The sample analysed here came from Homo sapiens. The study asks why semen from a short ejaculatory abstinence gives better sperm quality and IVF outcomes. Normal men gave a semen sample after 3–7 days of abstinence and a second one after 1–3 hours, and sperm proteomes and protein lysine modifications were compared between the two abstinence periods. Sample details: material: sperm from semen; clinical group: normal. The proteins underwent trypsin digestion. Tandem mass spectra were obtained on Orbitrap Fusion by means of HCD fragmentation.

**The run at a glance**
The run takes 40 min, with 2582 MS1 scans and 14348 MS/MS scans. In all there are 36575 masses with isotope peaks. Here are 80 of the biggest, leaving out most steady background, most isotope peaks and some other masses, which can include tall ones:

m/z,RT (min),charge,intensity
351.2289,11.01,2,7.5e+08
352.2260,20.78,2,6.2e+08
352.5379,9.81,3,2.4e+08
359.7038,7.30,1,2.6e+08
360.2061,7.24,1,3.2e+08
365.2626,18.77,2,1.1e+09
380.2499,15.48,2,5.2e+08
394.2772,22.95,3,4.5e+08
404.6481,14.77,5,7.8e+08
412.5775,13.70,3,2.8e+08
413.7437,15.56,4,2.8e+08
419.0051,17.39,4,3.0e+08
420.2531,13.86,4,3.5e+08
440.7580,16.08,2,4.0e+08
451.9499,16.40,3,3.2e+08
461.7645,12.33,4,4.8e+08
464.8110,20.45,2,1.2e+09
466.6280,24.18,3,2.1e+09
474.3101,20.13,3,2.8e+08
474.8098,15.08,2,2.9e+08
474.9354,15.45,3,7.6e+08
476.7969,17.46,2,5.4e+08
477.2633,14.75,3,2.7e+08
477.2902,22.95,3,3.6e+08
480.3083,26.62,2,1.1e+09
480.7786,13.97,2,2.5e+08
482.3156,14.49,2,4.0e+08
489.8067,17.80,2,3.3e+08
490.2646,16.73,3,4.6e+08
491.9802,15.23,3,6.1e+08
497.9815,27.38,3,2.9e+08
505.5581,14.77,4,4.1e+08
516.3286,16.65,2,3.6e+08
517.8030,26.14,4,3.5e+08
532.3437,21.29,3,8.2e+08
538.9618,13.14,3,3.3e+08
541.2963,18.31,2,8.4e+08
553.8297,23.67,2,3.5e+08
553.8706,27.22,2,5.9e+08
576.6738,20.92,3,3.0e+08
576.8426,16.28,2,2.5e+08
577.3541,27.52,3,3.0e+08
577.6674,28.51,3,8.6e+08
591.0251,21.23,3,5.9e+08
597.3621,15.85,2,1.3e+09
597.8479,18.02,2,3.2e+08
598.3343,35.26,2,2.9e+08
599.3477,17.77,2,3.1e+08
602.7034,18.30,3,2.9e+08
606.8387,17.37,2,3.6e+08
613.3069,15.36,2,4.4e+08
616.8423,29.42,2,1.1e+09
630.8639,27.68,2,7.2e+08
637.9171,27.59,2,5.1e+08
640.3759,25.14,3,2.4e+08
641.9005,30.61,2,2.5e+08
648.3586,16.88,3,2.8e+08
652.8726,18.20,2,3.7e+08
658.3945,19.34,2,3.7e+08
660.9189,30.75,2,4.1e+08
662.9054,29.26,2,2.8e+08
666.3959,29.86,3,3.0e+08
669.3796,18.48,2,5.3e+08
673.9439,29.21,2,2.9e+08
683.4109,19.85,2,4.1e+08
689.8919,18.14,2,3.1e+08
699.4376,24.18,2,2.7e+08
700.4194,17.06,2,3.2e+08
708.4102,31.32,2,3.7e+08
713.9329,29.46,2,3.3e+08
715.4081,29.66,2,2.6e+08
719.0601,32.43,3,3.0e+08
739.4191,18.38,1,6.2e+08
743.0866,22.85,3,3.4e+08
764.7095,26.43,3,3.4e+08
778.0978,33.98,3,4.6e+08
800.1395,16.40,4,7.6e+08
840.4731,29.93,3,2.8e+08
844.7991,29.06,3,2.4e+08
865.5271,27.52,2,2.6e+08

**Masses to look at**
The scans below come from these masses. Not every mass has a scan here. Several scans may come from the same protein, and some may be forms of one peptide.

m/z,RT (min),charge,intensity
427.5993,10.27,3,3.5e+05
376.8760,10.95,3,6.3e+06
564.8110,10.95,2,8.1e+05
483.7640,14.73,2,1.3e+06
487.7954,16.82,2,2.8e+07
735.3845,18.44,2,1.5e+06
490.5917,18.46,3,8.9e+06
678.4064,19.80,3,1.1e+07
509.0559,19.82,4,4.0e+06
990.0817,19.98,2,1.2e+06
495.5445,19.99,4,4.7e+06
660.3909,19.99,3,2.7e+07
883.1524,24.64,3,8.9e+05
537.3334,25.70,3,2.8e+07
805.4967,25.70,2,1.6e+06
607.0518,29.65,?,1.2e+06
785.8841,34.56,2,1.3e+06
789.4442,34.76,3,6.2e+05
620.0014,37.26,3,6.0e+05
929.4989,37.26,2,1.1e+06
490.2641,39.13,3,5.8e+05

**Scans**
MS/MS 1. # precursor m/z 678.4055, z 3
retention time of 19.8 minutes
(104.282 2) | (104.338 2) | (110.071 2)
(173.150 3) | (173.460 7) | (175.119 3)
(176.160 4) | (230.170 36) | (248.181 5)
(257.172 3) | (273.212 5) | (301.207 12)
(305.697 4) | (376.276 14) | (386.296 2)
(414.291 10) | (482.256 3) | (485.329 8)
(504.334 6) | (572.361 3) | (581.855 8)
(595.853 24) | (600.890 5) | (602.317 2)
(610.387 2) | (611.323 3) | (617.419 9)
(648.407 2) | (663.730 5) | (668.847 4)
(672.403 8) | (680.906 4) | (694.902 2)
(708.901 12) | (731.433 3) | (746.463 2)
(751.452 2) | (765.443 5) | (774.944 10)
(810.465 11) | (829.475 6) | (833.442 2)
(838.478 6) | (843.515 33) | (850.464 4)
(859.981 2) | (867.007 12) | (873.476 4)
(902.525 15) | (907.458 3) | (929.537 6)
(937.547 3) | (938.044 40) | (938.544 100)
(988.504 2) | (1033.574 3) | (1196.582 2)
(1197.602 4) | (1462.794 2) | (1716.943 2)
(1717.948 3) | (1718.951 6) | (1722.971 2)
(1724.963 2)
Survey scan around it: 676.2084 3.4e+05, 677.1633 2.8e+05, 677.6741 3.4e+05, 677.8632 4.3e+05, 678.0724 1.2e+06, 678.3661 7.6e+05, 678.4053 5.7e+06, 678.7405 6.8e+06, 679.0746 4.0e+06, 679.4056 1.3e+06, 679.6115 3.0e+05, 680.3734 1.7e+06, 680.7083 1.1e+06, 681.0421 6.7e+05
Best hit: (tmt)-ALASTC(cam)K(tmt)PELQK(tmt) (99%)
What each peak is:
| m/z | ion |
|---|---|
| 376.28 | y1 |
| 504.33 | y2 |
| 617.42 | y3 |
| 746.46 | y4 |
| 843.52 | y5 |
| 600.89 | y6++ |
| 680.91 | y7++ |
| 731.43 | y8++ |
| 774.94 | y9++ |
| 810.47 | y10++ |
| 867.01 | y11++ |
| 301.21 | b1 |
| 414.29 | b2 |
| 485.33 | b3 |
| 572.36 | b4 |
| 833.44 | b6 |
| 595.85 | b7++ |
| 708.90 | b9++ |
| 765.44 | b10++ |
| 829.48 | b11++ |
| 273.21 | a1 |
| 386.30 | a2 |
| 672.40 | precursor-H2O+++ |
| 230.17 | tag ion |

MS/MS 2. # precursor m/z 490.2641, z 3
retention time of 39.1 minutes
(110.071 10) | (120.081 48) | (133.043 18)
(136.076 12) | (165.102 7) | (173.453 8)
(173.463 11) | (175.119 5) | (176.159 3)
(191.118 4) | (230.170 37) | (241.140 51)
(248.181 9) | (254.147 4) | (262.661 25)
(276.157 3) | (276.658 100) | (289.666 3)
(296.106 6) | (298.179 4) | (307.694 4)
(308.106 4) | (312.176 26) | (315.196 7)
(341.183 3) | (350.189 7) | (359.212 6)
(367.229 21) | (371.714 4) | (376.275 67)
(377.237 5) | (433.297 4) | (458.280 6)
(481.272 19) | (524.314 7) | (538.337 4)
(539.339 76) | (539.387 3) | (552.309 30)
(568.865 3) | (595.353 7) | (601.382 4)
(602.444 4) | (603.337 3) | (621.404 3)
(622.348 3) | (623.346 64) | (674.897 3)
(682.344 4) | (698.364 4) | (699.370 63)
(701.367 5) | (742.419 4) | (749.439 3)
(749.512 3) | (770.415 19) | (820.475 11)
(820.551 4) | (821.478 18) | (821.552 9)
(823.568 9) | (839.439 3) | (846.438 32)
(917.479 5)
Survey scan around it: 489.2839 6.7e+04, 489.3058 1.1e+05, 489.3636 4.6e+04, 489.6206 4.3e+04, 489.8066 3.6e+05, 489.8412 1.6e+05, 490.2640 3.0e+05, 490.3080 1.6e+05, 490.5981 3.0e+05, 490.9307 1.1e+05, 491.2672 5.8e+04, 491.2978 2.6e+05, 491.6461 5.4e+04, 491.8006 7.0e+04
Best hit: (tmt)-HNAAFC(cam)YK(tmt) (99%)
What each peak is:
| m/z | ion |
|---|---|
| 376.28 | y1 |
| 539.34 | y2 |
| 699.37 | y3 |
| 350.19 | y3++ |
| 846.44 | y4 |
| 917.48 | y5 |
| 367.23 | b1 |
| 481.27 | b2 |
| 241.14 | b2++ |
| 552.31 | b3 |
| 276.66 | b3++ |
| 623.35 | b4 |
| 312.18 | b4++ |
| 770.42 | b5 |
| 682.34 | y3-NH3 |
| 524.31 | a3 |
| 595.35 | a4 |
| 742.42 | a5 |
| 308.11 | int. FC(cam) |
| 110.07 | imm H |
| 120.08 | imm F |
| 133.04 | imm C(cam) |
| 136.08 | imm Y |
| 230.17 | tag ion |

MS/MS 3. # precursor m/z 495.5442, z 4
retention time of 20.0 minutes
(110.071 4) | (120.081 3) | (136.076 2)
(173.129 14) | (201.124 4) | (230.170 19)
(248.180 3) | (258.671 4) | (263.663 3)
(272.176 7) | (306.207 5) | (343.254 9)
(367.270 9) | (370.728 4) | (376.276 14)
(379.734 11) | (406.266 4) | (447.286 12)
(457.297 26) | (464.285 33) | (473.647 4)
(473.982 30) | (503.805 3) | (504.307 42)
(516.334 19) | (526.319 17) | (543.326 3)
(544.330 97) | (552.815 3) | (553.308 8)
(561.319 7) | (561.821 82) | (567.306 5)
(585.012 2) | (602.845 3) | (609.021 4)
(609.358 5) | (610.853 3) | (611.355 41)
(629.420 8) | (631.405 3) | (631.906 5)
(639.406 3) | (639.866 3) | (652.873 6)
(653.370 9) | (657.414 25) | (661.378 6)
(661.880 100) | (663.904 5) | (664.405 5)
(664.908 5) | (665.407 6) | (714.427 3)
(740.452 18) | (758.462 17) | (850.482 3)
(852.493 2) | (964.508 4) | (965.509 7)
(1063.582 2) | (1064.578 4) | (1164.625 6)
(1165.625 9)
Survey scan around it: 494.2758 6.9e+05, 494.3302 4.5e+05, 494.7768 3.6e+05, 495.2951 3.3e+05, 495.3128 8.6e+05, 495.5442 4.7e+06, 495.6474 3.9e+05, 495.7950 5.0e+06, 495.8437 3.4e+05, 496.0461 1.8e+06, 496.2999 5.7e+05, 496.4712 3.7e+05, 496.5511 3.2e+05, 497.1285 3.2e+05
Best hit: (tmt)-INSITVDNC(cam)K(tmt)K(tmt) (99%)
What each peak is:
| m/z | ion |
|---|---|
| 376.28 | y1 |
| 367.27 | y2++ |
| 447.29 | y3++ |
| 504.31 | y4++ |
| 561.82 | y5++ |
| 611.36 | y6++ |
| 661.88 | y7++ |
| 343.25 | b1 |
| 457.30 | b2 |
| 544.33 | b3 |
| 657.41 | b4 |
| 758.46 | b5 |
| 552.82 | y5-H2O++ |
| 553.31 | y5-NH3++ |
| 602.85 | y6-NH3++ |
| 652.87 | y7-H2O++ |
| 653.37 | y7-NH3++ |
| 526.32 | b3-H2O |
| 639.41 | b4-H2O |
| 740.45 | b5-H2O |
| 516.33 | a3 |
| 629.42 | a4 |
| 173.13 | int. SI-CO |
| 201.12 | int. SI |
| 230.17 | tag ion |

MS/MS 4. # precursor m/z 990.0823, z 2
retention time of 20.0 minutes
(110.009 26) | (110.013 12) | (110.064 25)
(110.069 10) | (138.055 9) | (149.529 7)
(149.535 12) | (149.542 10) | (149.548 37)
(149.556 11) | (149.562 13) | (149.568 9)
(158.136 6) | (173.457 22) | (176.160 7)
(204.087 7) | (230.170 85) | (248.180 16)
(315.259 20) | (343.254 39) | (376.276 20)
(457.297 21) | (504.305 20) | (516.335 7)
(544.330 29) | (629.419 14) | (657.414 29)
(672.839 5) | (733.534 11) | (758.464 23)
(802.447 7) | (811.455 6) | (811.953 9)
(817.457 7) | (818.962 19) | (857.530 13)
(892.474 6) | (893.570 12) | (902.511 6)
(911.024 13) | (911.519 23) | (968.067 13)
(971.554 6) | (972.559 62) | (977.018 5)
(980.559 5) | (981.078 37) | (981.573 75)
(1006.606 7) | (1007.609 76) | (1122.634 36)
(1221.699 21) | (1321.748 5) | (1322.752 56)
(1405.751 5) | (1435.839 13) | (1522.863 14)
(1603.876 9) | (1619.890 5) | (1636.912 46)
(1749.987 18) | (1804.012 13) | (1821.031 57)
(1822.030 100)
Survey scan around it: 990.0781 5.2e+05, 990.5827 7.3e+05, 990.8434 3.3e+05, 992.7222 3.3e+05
Same neutral mass as scan 3, at another charge and at about the same time. Shared peaks include scan 3's b1, b2, b3, b4, b5 and y1.
Best hit: (tmt)-INSITVDNC(cam)K(tmt)K(tmt) (99%)
What each peak is:
| m/z | ion |
|---|---|
| 376.28 | y1 |
| 733.53 | y2 |
| 893.57 | y3 |
| 1007.61 | y4 |
| 1122.63 | y5 |
| 1221.70 | y6 |
| 1322.75 | y7 |
| 1435.84 | y8 |
| 1522.86 | y9 |
| 1636.91 | y10 |
| 818.96 | y10++ |
| 343.25 | b1 |
| 457.30 | b2 |
| 544.33 | b3 |
| 657.41 | b4 |
| 758.46 | b5 |
| 857.53 | b6 |
| 972.56 | b7 |
| 1603.88 | b10 |
| 802.45 | b10++ |
| 1619.89 | y10-NH3 |
| 315.26 | a1 |
| 516.34 | a3 |
| 629.42 | a4 |
| 981.08 | precursor-H2O++ |
| 981.57 | precursor-NH3++ |
| 230.17 | tag ion |

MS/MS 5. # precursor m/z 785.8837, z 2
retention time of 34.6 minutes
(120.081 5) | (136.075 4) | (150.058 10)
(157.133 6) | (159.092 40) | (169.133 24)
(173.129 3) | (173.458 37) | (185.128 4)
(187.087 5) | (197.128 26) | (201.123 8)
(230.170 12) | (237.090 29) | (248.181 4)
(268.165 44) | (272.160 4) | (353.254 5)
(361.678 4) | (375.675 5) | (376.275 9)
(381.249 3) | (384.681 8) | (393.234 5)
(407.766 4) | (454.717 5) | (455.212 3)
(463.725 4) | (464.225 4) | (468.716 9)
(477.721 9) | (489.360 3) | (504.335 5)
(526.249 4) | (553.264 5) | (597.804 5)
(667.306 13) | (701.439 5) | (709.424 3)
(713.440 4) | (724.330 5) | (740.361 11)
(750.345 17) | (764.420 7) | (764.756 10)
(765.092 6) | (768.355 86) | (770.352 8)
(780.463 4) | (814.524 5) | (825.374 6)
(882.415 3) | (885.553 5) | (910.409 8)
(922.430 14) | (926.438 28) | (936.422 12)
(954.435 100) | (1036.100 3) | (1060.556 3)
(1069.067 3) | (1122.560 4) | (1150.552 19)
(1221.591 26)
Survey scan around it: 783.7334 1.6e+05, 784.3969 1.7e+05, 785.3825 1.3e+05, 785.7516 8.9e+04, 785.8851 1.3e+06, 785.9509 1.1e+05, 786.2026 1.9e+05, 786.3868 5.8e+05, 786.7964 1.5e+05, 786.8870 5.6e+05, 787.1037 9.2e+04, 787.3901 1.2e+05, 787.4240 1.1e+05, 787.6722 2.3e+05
Best hit: (tmt)-YC(cam)NTWPVAISM (99%)
What each peak is:
| m/z | ion |
|---|---|
| 150.06 | y1 |
| 237.09 | y2 |
| 393.23 | b1 |
| 553.26 | b2 |
| 667.31 | b3 |
| 768.36 | b4 |
| 954.44 | b5 |
| 1150.55 | b7 |
| 1221.59 | b8 |
| 750.35 | b4-H2O |
| 936.42 | b5-H2O |
| 740.36 | a4 |
| 926.44 | a5 |
| 1122.56 | a7 |
| 157.13 | int. AI-CO |
| 169.13 | int. PV-CO |
| 173.13 | int. IS-CO |
| 185.13 | int. AI |
| 197.13 | int. PV |
| 201.12 | int. IS |
| 268.17 | int. PVA |
| 272.16 | int. AIS |
| 381.25 | int. PVAI |
| 136.08 | imm Y |
| 159.09 | imm W |
| 230.17 | tag ion |

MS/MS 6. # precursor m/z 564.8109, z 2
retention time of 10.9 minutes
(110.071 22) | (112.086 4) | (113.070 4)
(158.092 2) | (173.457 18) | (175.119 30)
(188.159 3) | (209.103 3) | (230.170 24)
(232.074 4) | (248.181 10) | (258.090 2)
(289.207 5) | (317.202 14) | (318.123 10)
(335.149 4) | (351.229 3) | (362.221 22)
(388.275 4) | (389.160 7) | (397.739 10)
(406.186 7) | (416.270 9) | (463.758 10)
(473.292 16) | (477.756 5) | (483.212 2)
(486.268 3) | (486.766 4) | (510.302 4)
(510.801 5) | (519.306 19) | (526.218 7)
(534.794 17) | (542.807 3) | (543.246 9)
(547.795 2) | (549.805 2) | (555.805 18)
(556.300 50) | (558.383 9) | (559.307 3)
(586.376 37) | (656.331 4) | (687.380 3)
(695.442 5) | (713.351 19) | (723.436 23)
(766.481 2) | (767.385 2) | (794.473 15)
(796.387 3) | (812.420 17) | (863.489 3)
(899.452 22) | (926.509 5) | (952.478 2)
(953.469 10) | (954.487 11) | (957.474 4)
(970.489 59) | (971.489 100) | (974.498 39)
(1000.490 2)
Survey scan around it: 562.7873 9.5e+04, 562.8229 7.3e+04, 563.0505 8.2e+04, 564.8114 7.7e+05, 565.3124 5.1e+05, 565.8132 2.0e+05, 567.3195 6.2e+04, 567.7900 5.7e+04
Best hit: (tmt)-SVGIHAC(cam)R (99%)
What each peak is:
| m/z | ion |
|---|---|
| 175.12 | y1 |
| 335.15 | y2 |
| 406.19 | y3 |
| 543.25 | y4 |
| 656.33 | y5 |
| 713.35 | y6 |
| 812.42 | y7 |
| 317.20 | b1 |
| 416.27 | b2 |
| 473.29 | b3 |
| 586.38 | b4 |
| 723.44 | b5 |
| 362.22 | b5++ |
| 794.47 | b6 |
| 397.74 | b6++ |
| 477.76 | b7++ |
| 158.09 | y1-NH3 |
| 318.12 | y2-NH3 |
| 389.16 | y3-NH3 |
| 526.22 | y4-NH3 |
| 289.21 | a1 |
| 388.28 | a2 |
| 558.38 | a4 |
| 695.44 | a5 |
| 766.48 | a6 |
| 555.81 | precursor-H2O++ |
| 556.30 | precursor-NH3++ |
| 209.10 | int. HA |
| 232.07 | int. AC(cam) |
| 110.07 | imm H |
| 112.09 | imm R-NH3 |
| 230.17 | tag ion |

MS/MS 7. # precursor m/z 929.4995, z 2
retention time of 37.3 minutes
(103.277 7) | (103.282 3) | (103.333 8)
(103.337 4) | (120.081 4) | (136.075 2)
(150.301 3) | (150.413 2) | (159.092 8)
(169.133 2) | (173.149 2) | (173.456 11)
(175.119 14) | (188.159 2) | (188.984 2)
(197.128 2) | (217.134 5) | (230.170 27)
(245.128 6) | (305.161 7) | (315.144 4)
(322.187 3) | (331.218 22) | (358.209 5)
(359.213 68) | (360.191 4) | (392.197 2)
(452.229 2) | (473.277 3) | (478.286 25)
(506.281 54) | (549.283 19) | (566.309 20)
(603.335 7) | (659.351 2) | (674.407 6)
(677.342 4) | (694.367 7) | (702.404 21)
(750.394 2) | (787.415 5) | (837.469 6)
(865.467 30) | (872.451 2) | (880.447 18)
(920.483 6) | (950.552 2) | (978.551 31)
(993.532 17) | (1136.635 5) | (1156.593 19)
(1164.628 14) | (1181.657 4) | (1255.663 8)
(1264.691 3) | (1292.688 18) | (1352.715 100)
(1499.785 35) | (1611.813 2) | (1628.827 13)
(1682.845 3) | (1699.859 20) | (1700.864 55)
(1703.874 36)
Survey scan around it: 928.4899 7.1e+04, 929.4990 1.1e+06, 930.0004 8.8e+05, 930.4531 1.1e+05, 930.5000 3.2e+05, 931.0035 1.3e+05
Best hit: (tmt)-EFPVYLWQPFFR (99%)
What each peak is:
| m/z | ion |
|---|---|
| 175.12 | y1 |
| 322.19 | y2 |
| 566.31 | y4 |
| 694.37 | y5 |
| 880.45 | y6 |
| 993.53 | y7 |
| 1156.59 | y8 |
| 1255.66 | y9 |
| 1352.72 | y10 |
| 1499.79 | y11 |
| 750.39 | y11++ |
| 359.21 | b1 |
| 506.28 | b2 |
| 603.34 | b3 |
| 702.40 | b4 |
| 865.47 | b5 |
| 978.55 | b6 |
| 1164.63 | b7 |
| 1292.69 | b8 |
| 305.16 | y2-NH3 |
| 452.23 | y3-NH3 |
| 549.28 | y4-NH3 |
| 677.34 | y5-NH3 |
| 331.22 | a1 |
| 478.29 | a2 |
| 674.41 | a4 |
| 837.47 | a5 |
| 950.55 | a6 |
| 1136.64 | a7 |
| 1264.69 | a8 |
| 169.13 | int. PV-CO |
| 197.13 | int. PV |
| 217.13 | int. FP-CO |
| 245.13 | int. FP |
| 315.14 | int. WQ |
| 360.19 | int. PVY |
| 392.20 | int. PFF |
| 473.28 | int. PVYL |
| 659.35 | int. PVYLW |
| 787.42 | int. PVYLWQ |
| 120.08 | imm F |
| 136.08 | imm Y |
| 159.09 | imm W |
| 230.17 | tag ion |

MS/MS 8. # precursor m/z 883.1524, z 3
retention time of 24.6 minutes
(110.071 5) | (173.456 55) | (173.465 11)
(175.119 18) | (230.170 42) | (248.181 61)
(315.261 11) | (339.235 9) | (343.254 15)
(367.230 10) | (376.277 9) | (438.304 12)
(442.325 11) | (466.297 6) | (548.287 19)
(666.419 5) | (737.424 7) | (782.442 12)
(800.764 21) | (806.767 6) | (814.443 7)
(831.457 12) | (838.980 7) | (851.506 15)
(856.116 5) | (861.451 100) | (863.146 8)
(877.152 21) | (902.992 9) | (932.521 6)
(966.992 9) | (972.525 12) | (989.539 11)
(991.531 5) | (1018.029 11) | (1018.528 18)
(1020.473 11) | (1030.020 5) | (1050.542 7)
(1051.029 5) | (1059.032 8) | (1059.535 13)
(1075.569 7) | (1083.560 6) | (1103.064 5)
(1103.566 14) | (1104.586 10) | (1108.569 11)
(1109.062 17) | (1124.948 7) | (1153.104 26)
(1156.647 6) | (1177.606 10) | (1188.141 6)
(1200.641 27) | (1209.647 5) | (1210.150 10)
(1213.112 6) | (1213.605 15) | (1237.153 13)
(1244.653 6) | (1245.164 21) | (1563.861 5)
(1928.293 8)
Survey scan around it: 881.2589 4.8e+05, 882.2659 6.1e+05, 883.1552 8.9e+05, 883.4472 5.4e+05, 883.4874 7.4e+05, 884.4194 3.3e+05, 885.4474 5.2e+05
Best hit: unassigned

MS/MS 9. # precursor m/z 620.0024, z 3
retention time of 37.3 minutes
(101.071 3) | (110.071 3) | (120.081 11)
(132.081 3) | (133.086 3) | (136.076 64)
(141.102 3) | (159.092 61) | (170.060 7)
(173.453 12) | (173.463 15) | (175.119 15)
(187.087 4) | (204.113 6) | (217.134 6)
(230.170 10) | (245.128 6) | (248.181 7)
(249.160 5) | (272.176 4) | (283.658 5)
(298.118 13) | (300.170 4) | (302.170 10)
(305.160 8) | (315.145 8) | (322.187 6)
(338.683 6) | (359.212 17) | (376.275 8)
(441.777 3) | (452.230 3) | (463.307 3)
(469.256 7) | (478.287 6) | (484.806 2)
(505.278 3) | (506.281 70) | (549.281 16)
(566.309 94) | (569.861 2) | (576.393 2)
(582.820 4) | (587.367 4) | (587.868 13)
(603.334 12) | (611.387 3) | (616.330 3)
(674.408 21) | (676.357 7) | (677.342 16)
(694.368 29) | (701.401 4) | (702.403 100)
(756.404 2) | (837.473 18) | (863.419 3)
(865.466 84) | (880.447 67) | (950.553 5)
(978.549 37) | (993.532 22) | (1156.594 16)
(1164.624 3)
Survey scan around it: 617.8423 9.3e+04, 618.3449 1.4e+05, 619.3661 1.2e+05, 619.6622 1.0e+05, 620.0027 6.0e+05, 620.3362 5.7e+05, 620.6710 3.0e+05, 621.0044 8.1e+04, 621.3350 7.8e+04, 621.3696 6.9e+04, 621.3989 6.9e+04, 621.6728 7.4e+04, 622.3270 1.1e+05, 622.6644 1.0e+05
Same neutral mass as scan 7, in a different charge state and at about the same time. Shared peaks include that scan's b7, y1, y2, y4, y5, y6, y7 and y8.
Best hit: (tmt)-EFPVYLWQPFFR (99%)
What each peak is:
| m/z | ion |
|---|---|
| 175.12 | y1 |
| 322.19 | y2 |
| 469.26 | y3 |
| 566.31 | y4 |
| 283.66 | y4++ |
| 694.37 | y5 |
| 880.45 | y6 |
| 993.53 | y7 |
| 1156.59 | y8 |
| 359.21 | b1 |
| 506.28 | b2 |
| 603.33 | b3 |
| 702.40 | b4 |
| 865.47 | b5 |
| 978.55 | b6 |
| 1164.62 | b7 |
| 305.16 | y2-NH3 |
| 452.23 | y3-NH3 |
| 549.28 | y4-NH3 |
| 677.34 | y5-NH3 |
| 863.42 | y6-NH3 |
| 478.29 | a2 |
| 674.41 | a4 |
| 837.47 | a5 |
| 950.55 | a6 |
| 217.13 | int. FP-CO |
| 245.13 | int. FP |
| 272.18 | int. LW-CO |
| 300.17 | int. LW |
| 315.15 | int. WQ |
| 101.07 | imm Q |
| 120.08 | imm F |
| 136.08 | imm Y |
| 159.09 | imm W |
| 230.17 | tag ion |

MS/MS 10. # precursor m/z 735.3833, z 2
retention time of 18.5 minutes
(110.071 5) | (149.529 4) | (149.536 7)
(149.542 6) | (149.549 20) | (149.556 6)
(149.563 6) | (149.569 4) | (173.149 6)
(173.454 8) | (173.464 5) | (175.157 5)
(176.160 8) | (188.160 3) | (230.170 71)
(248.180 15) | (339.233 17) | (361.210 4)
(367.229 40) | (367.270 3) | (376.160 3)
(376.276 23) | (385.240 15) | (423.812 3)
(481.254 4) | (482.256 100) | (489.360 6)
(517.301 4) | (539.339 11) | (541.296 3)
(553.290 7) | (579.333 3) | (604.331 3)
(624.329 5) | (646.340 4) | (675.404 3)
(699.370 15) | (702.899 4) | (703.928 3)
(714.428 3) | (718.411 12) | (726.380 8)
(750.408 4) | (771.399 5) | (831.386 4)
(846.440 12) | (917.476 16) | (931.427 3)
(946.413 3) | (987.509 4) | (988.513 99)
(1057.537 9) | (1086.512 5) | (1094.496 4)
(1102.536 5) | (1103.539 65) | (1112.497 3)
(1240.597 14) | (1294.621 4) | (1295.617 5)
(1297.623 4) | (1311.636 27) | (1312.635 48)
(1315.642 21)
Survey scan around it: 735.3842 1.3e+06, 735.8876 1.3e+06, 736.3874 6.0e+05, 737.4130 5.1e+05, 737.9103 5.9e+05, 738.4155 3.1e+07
Relative to scan 2, the neutral mass is about 0.98 Da heavier. Shared peaks include that scan's b1, y1, y2, y3, y4 and y5. Shifted by that mass: scan 2's b2 to 482.26, b3 to 553.29, b4 to 624.33, b5 to 771.40.
Best hit: (tmt)-HN(deam)AAFC(cam)YK(tmt) (99%)
What each peak is:
| m/z | ion |
|---|---|
| 376.28 | y1 |
| 539.34 | y2 |
| 699.37 | y3 |
| 846.44 | y4 |
| 917.48 | y5 |
| 988.51 | y6 |
| 1103.54 | y7 |
| 367.23 | b1 |
| 482.26 | b2 |
| 553.29 | b3 |
| 624.33 | b4 |
| 771.40 | b5 |
| 931.43 | b6 |
| 1094.50 | b7 |
| 1086.51 | y7-NH3 |
| 339.23 | a1 |
| 726.38 | precursor-H2O++ |
| 110.07 | imm H |
| 230.17 | tag ion |

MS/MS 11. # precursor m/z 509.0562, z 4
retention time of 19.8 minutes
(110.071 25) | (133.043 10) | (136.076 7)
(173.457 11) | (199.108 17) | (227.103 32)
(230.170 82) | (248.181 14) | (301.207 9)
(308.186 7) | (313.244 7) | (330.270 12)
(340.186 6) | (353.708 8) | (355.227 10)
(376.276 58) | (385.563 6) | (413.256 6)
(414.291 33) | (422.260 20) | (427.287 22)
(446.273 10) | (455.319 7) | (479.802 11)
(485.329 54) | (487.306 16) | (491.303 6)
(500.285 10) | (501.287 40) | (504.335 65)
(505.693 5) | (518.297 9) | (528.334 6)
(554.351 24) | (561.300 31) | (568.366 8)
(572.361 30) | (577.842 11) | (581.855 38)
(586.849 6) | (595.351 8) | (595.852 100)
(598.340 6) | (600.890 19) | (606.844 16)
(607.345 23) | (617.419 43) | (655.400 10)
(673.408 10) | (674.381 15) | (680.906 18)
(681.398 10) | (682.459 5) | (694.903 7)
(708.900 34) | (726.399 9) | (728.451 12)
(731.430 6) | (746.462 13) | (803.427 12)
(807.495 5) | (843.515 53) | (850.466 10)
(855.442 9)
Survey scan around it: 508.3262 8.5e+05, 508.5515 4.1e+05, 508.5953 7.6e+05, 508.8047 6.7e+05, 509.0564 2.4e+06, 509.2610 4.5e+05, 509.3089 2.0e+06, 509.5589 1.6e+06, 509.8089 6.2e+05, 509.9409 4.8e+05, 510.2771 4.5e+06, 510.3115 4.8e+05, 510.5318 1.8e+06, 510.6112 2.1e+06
The same neutral mass as scan 1, in a different charge state and at about the same time. The peaks in common include scan 1's y1, y2, y3, y4, y5, y6++, y7++ and y8++.
Best hit: (tmt)-ALASTC(cam)K(tmt)PELQK(tmt) (99%)
What each peak is:
| m/z | ion |
|---|---|
| 376.28 | y1 |
| 504.34 | y2 |
| 617.42 | y3 |
| 746.46 | y4 |
| 843.52 | y5 |
| 422.26 | y5++ |
| 600.89 | y6++ |
| 680.91 | y7++ |
| 731.43 | y8++ |
| 301.21 | b1 |
| 414.29 | b2 |
| 485.33 | b3 |
| 572.36 | b4 |
| 673.41 | b5 |
| 595.85 | b7++ |
| 708.90 | b9++ |
| 487.31 | y2-NH3 |
| 728.45 | y4-H2O |
| 413.26 | y5-H2O++ |
| 554.35 | b4-H2O |
| 655.40 | b5-H2O |
| 586.85 | b7-H2O++ |
| 199.11 | int. PE-CO |
| 227.10 | int. PE |
| 340.19 | int. PEL |
| 455.32 | int. K(tmt)P |
| 518.30 | int. C(cam)K(tmt) |
| 133.04 | imm C(cam) |
| 230.17 | tag ion |

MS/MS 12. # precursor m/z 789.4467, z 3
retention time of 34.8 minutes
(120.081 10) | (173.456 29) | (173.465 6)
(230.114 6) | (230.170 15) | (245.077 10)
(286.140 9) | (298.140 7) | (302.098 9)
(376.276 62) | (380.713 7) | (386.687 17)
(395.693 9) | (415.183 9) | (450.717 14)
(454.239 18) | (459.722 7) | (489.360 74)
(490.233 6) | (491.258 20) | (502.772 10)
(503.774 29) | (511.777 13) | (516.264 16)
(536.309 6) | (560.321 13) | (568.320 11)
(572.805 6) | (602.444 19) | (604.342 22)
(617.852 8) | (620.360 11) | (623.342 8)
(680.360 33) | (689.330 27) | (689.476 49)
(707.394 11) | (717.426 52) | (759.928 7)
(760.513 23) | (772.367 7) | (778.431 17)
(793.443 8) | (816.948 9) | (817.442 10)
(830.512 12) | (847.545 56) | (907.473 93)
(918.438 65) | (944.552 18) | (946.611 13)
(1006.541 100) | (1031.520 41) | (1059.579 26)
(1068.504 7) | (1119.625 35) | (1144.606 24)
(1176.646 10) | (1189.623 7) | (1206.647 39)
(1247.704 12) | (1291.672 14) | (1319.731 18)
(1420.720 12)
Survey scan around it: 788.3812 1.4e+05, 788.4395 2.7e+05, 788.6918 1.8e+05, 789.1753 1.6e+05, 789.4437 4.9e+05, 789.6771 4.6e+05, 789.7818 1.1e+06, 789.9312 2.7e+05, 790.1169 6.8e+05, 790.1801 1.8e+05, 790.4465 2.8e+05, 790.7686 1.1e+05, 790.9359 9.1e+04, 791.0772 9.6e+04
Best hit: (tmt)-NLYSAEVIGDEVSASLIK(tmt) (99%)
What each peak is:
| m/z | ion |
|---|---|
| 376.28 | y1 |
| 489.36 | y2 |
| 602.44 | y3 |
| 689.48 | y4 |
| 760.51 | y5 |
| 847.55 | y6 |
| 946.61 | y7 |
| 1247.70 | y10 |
| 620.36 | b3 |
| 707.39 | b4 |
| 778.43 | b5 |
| 907.47 | b6 |
| 1006.54 | b7 |
| 1119.63 | b8 |
| 1176.65 | b9 |
| 1291.67 | b10 |
| 1420.72 | b11 |
| 830.51 | y6-NH3 |
| 245.08 | int. DE |
| 286.14 | int. IGD |
| 302.10 | int. GDE |
| 415.18 | int. IGDE |
| 230.17 | tag ion |

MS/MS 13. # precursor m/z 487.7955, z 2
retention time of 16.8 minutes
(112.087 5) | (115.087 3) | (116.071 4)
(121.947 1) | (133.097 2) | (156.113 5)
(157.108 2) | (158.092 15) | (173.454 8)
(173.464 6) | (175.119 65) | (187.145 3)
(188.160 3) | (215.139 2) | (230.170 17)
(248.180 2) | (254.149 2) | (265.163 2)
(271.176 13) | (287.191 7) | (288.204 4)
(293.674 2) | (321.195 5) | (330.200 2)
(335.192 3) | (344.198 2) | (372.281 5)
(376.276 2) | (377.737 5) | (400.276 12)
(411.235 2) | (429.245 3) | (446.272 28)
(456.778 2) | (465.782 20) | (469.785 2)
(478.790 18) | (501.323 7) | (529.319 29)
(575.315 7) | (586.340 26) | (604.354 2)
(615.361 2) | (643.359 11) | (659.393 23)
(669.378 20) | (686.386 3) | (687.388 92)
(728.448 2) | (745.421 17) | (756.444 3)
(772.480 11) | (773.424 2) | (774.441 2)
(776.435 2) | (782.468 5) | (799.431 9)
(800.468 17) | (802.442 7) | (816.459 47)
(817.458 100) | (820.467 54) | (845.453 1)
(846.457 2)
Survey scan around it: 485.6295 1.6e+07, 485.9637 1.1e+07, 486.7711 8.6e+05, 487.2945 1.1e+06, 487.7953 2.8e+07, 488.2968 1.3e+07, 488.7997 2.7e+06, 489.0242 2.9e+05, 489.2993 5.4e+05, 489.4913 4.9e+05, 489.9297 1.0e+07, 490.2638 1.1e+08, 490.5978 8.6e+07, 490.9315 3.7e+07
Best hit: (tmt)-GLEGTIR (95%)
What each peak is:
| m/z | ion |
|---|---|
| 175.12 | y1 |
| 288.20 | y2 |
| 446.27 | y4 |
| 575.32 | y5 |
| 287.19 | b1 |
| 400.28 | b2 |
| 529.32 | b3 |
| 586.34 | b4 |
| 687.39 | b5 |
| 800.47 | b6 |
| 157.11 | y1-H2O |
| 158.09 | y1-NH3 |
| 271.18 | y2-NH3 |
| 429.25 | y4-NH3 |
| 669.38 | b5-H2O |
| 782.47 | b6-H2O |
| 372.28 | a2 |
| 501.32 | a3 |
| 659.39 | a5 |
| 772.48 | a6 |
| 478.79 | precursor-H2O++ |
| 187.15 | int. TI-CO |
| 215.14 | int. TI |
| 112.09 | imm R-NH3 |
| 230.17 | tag ion |

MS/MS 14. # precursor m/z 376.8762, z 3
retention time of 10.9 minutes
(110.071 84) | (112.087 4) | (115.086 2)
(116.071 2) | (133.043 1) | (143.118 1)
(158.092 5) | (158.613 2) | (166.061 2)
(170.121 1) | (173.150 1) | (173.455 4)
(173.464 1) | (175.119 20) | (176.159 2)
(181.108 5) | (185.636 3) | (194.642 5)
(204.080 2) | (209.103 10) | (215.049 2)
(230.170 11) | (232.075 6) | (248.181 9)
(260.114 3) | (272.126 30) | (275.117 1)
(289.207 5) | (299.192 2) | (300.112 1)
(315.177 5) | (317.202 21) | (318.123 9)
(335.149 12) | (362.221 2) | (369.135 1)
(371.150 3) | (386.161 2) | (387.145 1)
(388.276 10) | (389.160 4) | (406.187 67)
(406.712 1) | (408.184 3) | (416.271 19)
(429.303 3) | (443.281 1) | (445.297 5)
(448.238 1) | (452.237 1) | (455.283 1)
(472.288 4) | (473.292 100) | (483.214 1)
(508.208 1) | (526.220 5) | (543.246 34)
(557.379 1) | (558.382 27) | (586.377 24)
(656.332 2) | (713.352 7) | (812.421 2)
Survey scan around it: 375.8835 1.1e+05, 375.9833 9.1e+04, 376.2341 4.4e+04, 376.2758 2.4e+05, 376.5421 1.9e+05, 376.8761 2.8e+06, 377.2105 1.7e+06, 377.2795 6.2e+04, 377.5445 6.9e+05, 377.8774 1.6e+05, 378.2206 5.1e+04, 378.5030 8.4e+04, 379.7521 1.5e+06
Same neutral mass as scan 6, at another charge and at about the same time. Recurring here: scan 6's b5++, y1, y2, y3, y4, y5, y6 and y7.
Best hit: (tmt)-SVGIHAC(cam)R (99%)
What each peak is:
| m/z | ion |
|---|---|
| 175.12 | y1 |
| 335.15 | y2 |
| 406.19 | y3 |
| 543.25 | y4 |
| 272.13 | y4++ |
| 656.33 | y5 |
| 713.35 | y6 |
| 812.42 | y7 |
| 406.71 | y7++ |
| 317.20 | b1 |
| 416.27 | b2 |
| 473.29 | b3 |
| 586.38 | b4 |
| 362.22 | b5++ |
| 158.09 | y1-NH3 |
| 318.12 | y2-NH3 |
| 389.16 | y3-NH3 |
| 526.22 | y4-NH3 |
| 455.28 | b3-H2O |
| 289.21 | a1 |
| 388.28 | a2 |
| 445.30 | a3 |
| 558.38 | a4 |
| 181.11 | int. HA-CO |
| 204.08 | int. AC(cam)-CO |
| 209.10 | int. HA |
| 232.08 | int. AC(cam) |
| 369.14 | int. HAC(cam) |
| 110.07 | imm H |
| 112.09 | imm R-NH3 |
| 133.04 | imm C(cam) |
| 230.17 | tag ion |

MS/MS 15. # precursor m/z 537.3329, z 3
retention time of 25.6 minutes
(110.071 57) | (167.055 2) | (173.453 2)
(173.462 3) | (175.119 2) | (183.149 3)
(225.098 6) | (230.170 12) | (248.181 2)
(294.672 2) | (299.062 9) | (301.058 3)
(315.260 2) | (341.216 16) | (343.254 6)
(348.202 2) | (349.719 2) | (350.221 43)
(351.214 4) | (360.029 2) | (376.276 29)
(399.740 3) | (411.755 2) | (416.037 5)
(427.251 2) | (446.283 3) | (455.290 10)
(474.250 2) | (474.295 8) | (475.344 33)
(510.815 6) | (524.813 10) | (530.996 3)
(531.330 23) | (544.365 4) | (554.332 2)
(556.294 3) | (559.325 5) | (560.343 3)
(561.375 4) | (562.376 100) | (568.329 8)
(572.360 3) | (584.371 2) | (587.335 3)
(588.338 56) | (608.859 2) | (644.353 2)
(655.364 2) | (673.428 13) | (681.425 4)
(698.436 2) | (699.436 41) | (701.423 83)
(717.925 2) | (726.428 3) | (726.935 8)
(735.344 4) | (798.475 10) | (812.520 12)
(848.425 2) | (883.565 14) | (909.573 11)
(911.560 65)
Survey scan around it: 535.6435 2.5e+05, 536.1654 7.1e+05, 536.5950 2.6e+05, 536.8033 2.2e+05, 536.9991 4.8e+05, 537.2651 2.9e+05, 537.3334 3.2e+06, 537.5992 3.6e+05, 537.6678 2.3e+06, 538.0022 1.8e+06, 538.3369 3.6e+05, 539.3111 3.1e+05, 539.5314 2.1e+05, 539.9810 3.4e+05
Best hit: (tmt)-LMNLPLHSVK(tmt) (99%)
What each peak is:
| m/z | ion |
|---|---|
| 376.28 | y1 |
| 475.34 | y2 |
| 562.38 | y3 |
| 699.44 | y4 |
| 350.22 | y4++ |
| 812.52 | y5 |
| 909.57 | y6 |
| 455.29 | y6++ |
| 343.25 | b1 |
| 474.30 | b2 |
| 588.34 | b3 |
| 701.42 | b4 |
| 798.48 | b5 |
| 911.56 | b6 |
| 524.81 | b7++ |
| 568.33 | b8++ |
| 544.37 | y3-H2O |
| 681.43 | y4-H2O |
| 341.22 | y4-H2O++ |
| 446.28 | y6-H2O++ |
| 559.33 | b8-H2O++ |
| 608.86 | b9-H2O++ |
| 315.26 | a1 |
| 560.34 | a3 |
| 673.43 | a4 |
| 883.57 | a6 |
| 531.33 | precursor-H2O+++ |
| 225.10 | int. HS |
| 348.20 | int. PLH |
| 110.07 | imm H |
| 230.17 | tag ion |

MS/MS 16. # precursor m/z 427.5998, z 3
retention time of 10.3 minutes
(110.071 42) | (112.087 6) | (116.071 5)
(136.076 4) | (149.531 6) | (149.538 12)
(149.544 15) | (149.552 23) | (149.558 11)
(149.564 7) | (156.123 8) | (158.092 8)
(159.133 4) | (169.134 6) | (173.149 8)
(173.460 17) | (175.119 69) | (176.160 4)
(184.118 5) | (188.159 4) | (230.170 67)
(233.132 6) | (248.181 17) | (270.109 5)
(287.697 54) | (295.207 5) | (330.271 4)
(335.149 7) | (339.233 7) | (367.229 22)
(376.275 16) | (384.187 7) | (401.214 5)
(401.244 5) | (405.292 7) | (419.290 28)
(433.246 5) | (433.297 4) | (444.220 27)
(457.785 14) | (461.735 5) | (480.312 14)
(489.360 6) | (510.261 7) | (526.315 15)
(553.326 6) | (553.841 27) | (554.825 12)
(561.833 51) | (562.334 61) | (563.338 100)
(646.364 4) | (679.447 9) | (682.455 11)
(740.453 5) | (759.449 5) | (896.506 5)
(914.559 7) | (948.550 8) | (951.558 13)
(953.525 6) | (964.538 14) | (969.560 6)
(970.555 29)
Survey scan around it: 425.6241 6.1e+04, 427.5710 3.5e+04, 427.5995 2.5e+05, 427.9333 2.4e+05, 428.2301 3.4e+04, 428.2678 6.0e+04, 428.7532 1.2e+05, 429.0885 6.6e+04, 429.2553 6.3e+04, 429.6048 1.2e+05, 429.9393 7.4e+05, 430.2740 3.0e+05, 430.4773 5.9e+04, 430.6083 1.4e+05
Best hit: (tmt)-HLK(tmt)PGDR (90%)
What each peak is:
| m/z | ion |
|---|---|
| 175.12 | y1 |
| 444.22 | y4 |
| 401.24 | y5++ |
| 914.56 | y6 |
| 457.79 | y6++ |
| 367.23 | b1 |
| 184.12 | b1++ |
| 480.31 | b2 |
| 419.29 | b3++ |
| 553.84 | b6++ |
| 158.09 | y1-NH3 |
| 339.23 | a1 |
| 270.11 | int. PGD |
| 110.07 | imm H |
| 112.09 | imm R-NH3 |
| 230.17 | tag ion |

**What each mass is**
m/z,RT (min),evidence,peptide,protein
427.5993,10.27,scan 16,(tmt)-HLK(tmt)PGDR,SORD
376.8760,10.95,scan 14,(tmt)-SVGIHAC(cam)R,SORD
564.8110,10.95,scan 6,(tmt)-SVGIHAC(cam)R,SORD
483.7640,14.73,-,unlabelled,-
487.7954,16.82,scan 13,(tmt)-GLEGTIR,NIBAN1 (or a close relative)
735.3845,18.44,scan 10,(tmt)-HN(deam)AAFC(cam)YK(tmt),SORD
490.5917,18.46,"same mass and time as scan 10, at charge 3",(tmt)-HN(deam)AAFC(cam)YK(tmt),SORD
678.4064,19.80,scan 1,(tmt)-ALASTC(cam)K(tmt)PELQK(tmt),NIBAN1
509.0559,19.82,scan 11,(tmt)-ALASTC(cam)K(tmt)PELQK(tmt),NIBAN1
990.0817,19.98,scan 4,(tmt)-INSITVDNC(cam)K(tmt)K(tmt),CAP1
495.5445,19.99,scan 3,(tmt)-INSITVDNC(cam)K(tmt)K(tmt),CAP1
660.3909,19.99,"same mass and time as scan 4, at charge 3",(tmt)-INSITVDNC(cam)K(tmt)K(tmt),CAP1
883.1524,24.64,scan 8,unlabelled,-
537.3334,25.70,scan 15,(tmt)-LMNLPLHSVK(tmt),NIBAN1
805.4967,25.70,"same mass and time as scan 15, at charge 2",(tmt)-LMNLPLHSVK(tmt),NIBAN1
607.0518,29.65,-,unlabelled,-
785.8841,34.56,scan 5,(tmt)-YC(cam)NTWPVAISM,SORD
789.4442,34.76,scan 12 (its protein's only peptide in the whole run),(tmt)-NLYSAEVIGDEVSASLIK(tmt),DLEC1 (rests on one peptide)
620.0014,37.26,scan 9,(tmt)-EFPVYLWQPFFR,NIBAN1
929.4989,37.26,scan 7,(tmt)-EFPVYLWQPFFR,NIBAN1
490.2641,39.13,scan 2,(tmt)-HNAAFC(cam)YK(tmt),SORD

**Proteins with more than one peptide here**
- Scans 1, 7, 9, 11, 13 and 15: 4 peptides of Protein Niban 1 (NIBAN1, Q9BZQ8). These scans cover residues 161-172, 304-310, 396-405 and 511-522 of its 928 residues. 1 of the peptides could also come from a close relative.
- Scans 2, 5, 6, 10, 14 and 16: 4 peptides of Sorbitol dehydrogenase (SORD, Q00796). These scans cover residues 85-91, 135-142, 159-166 and 300-310 of its 357 residues.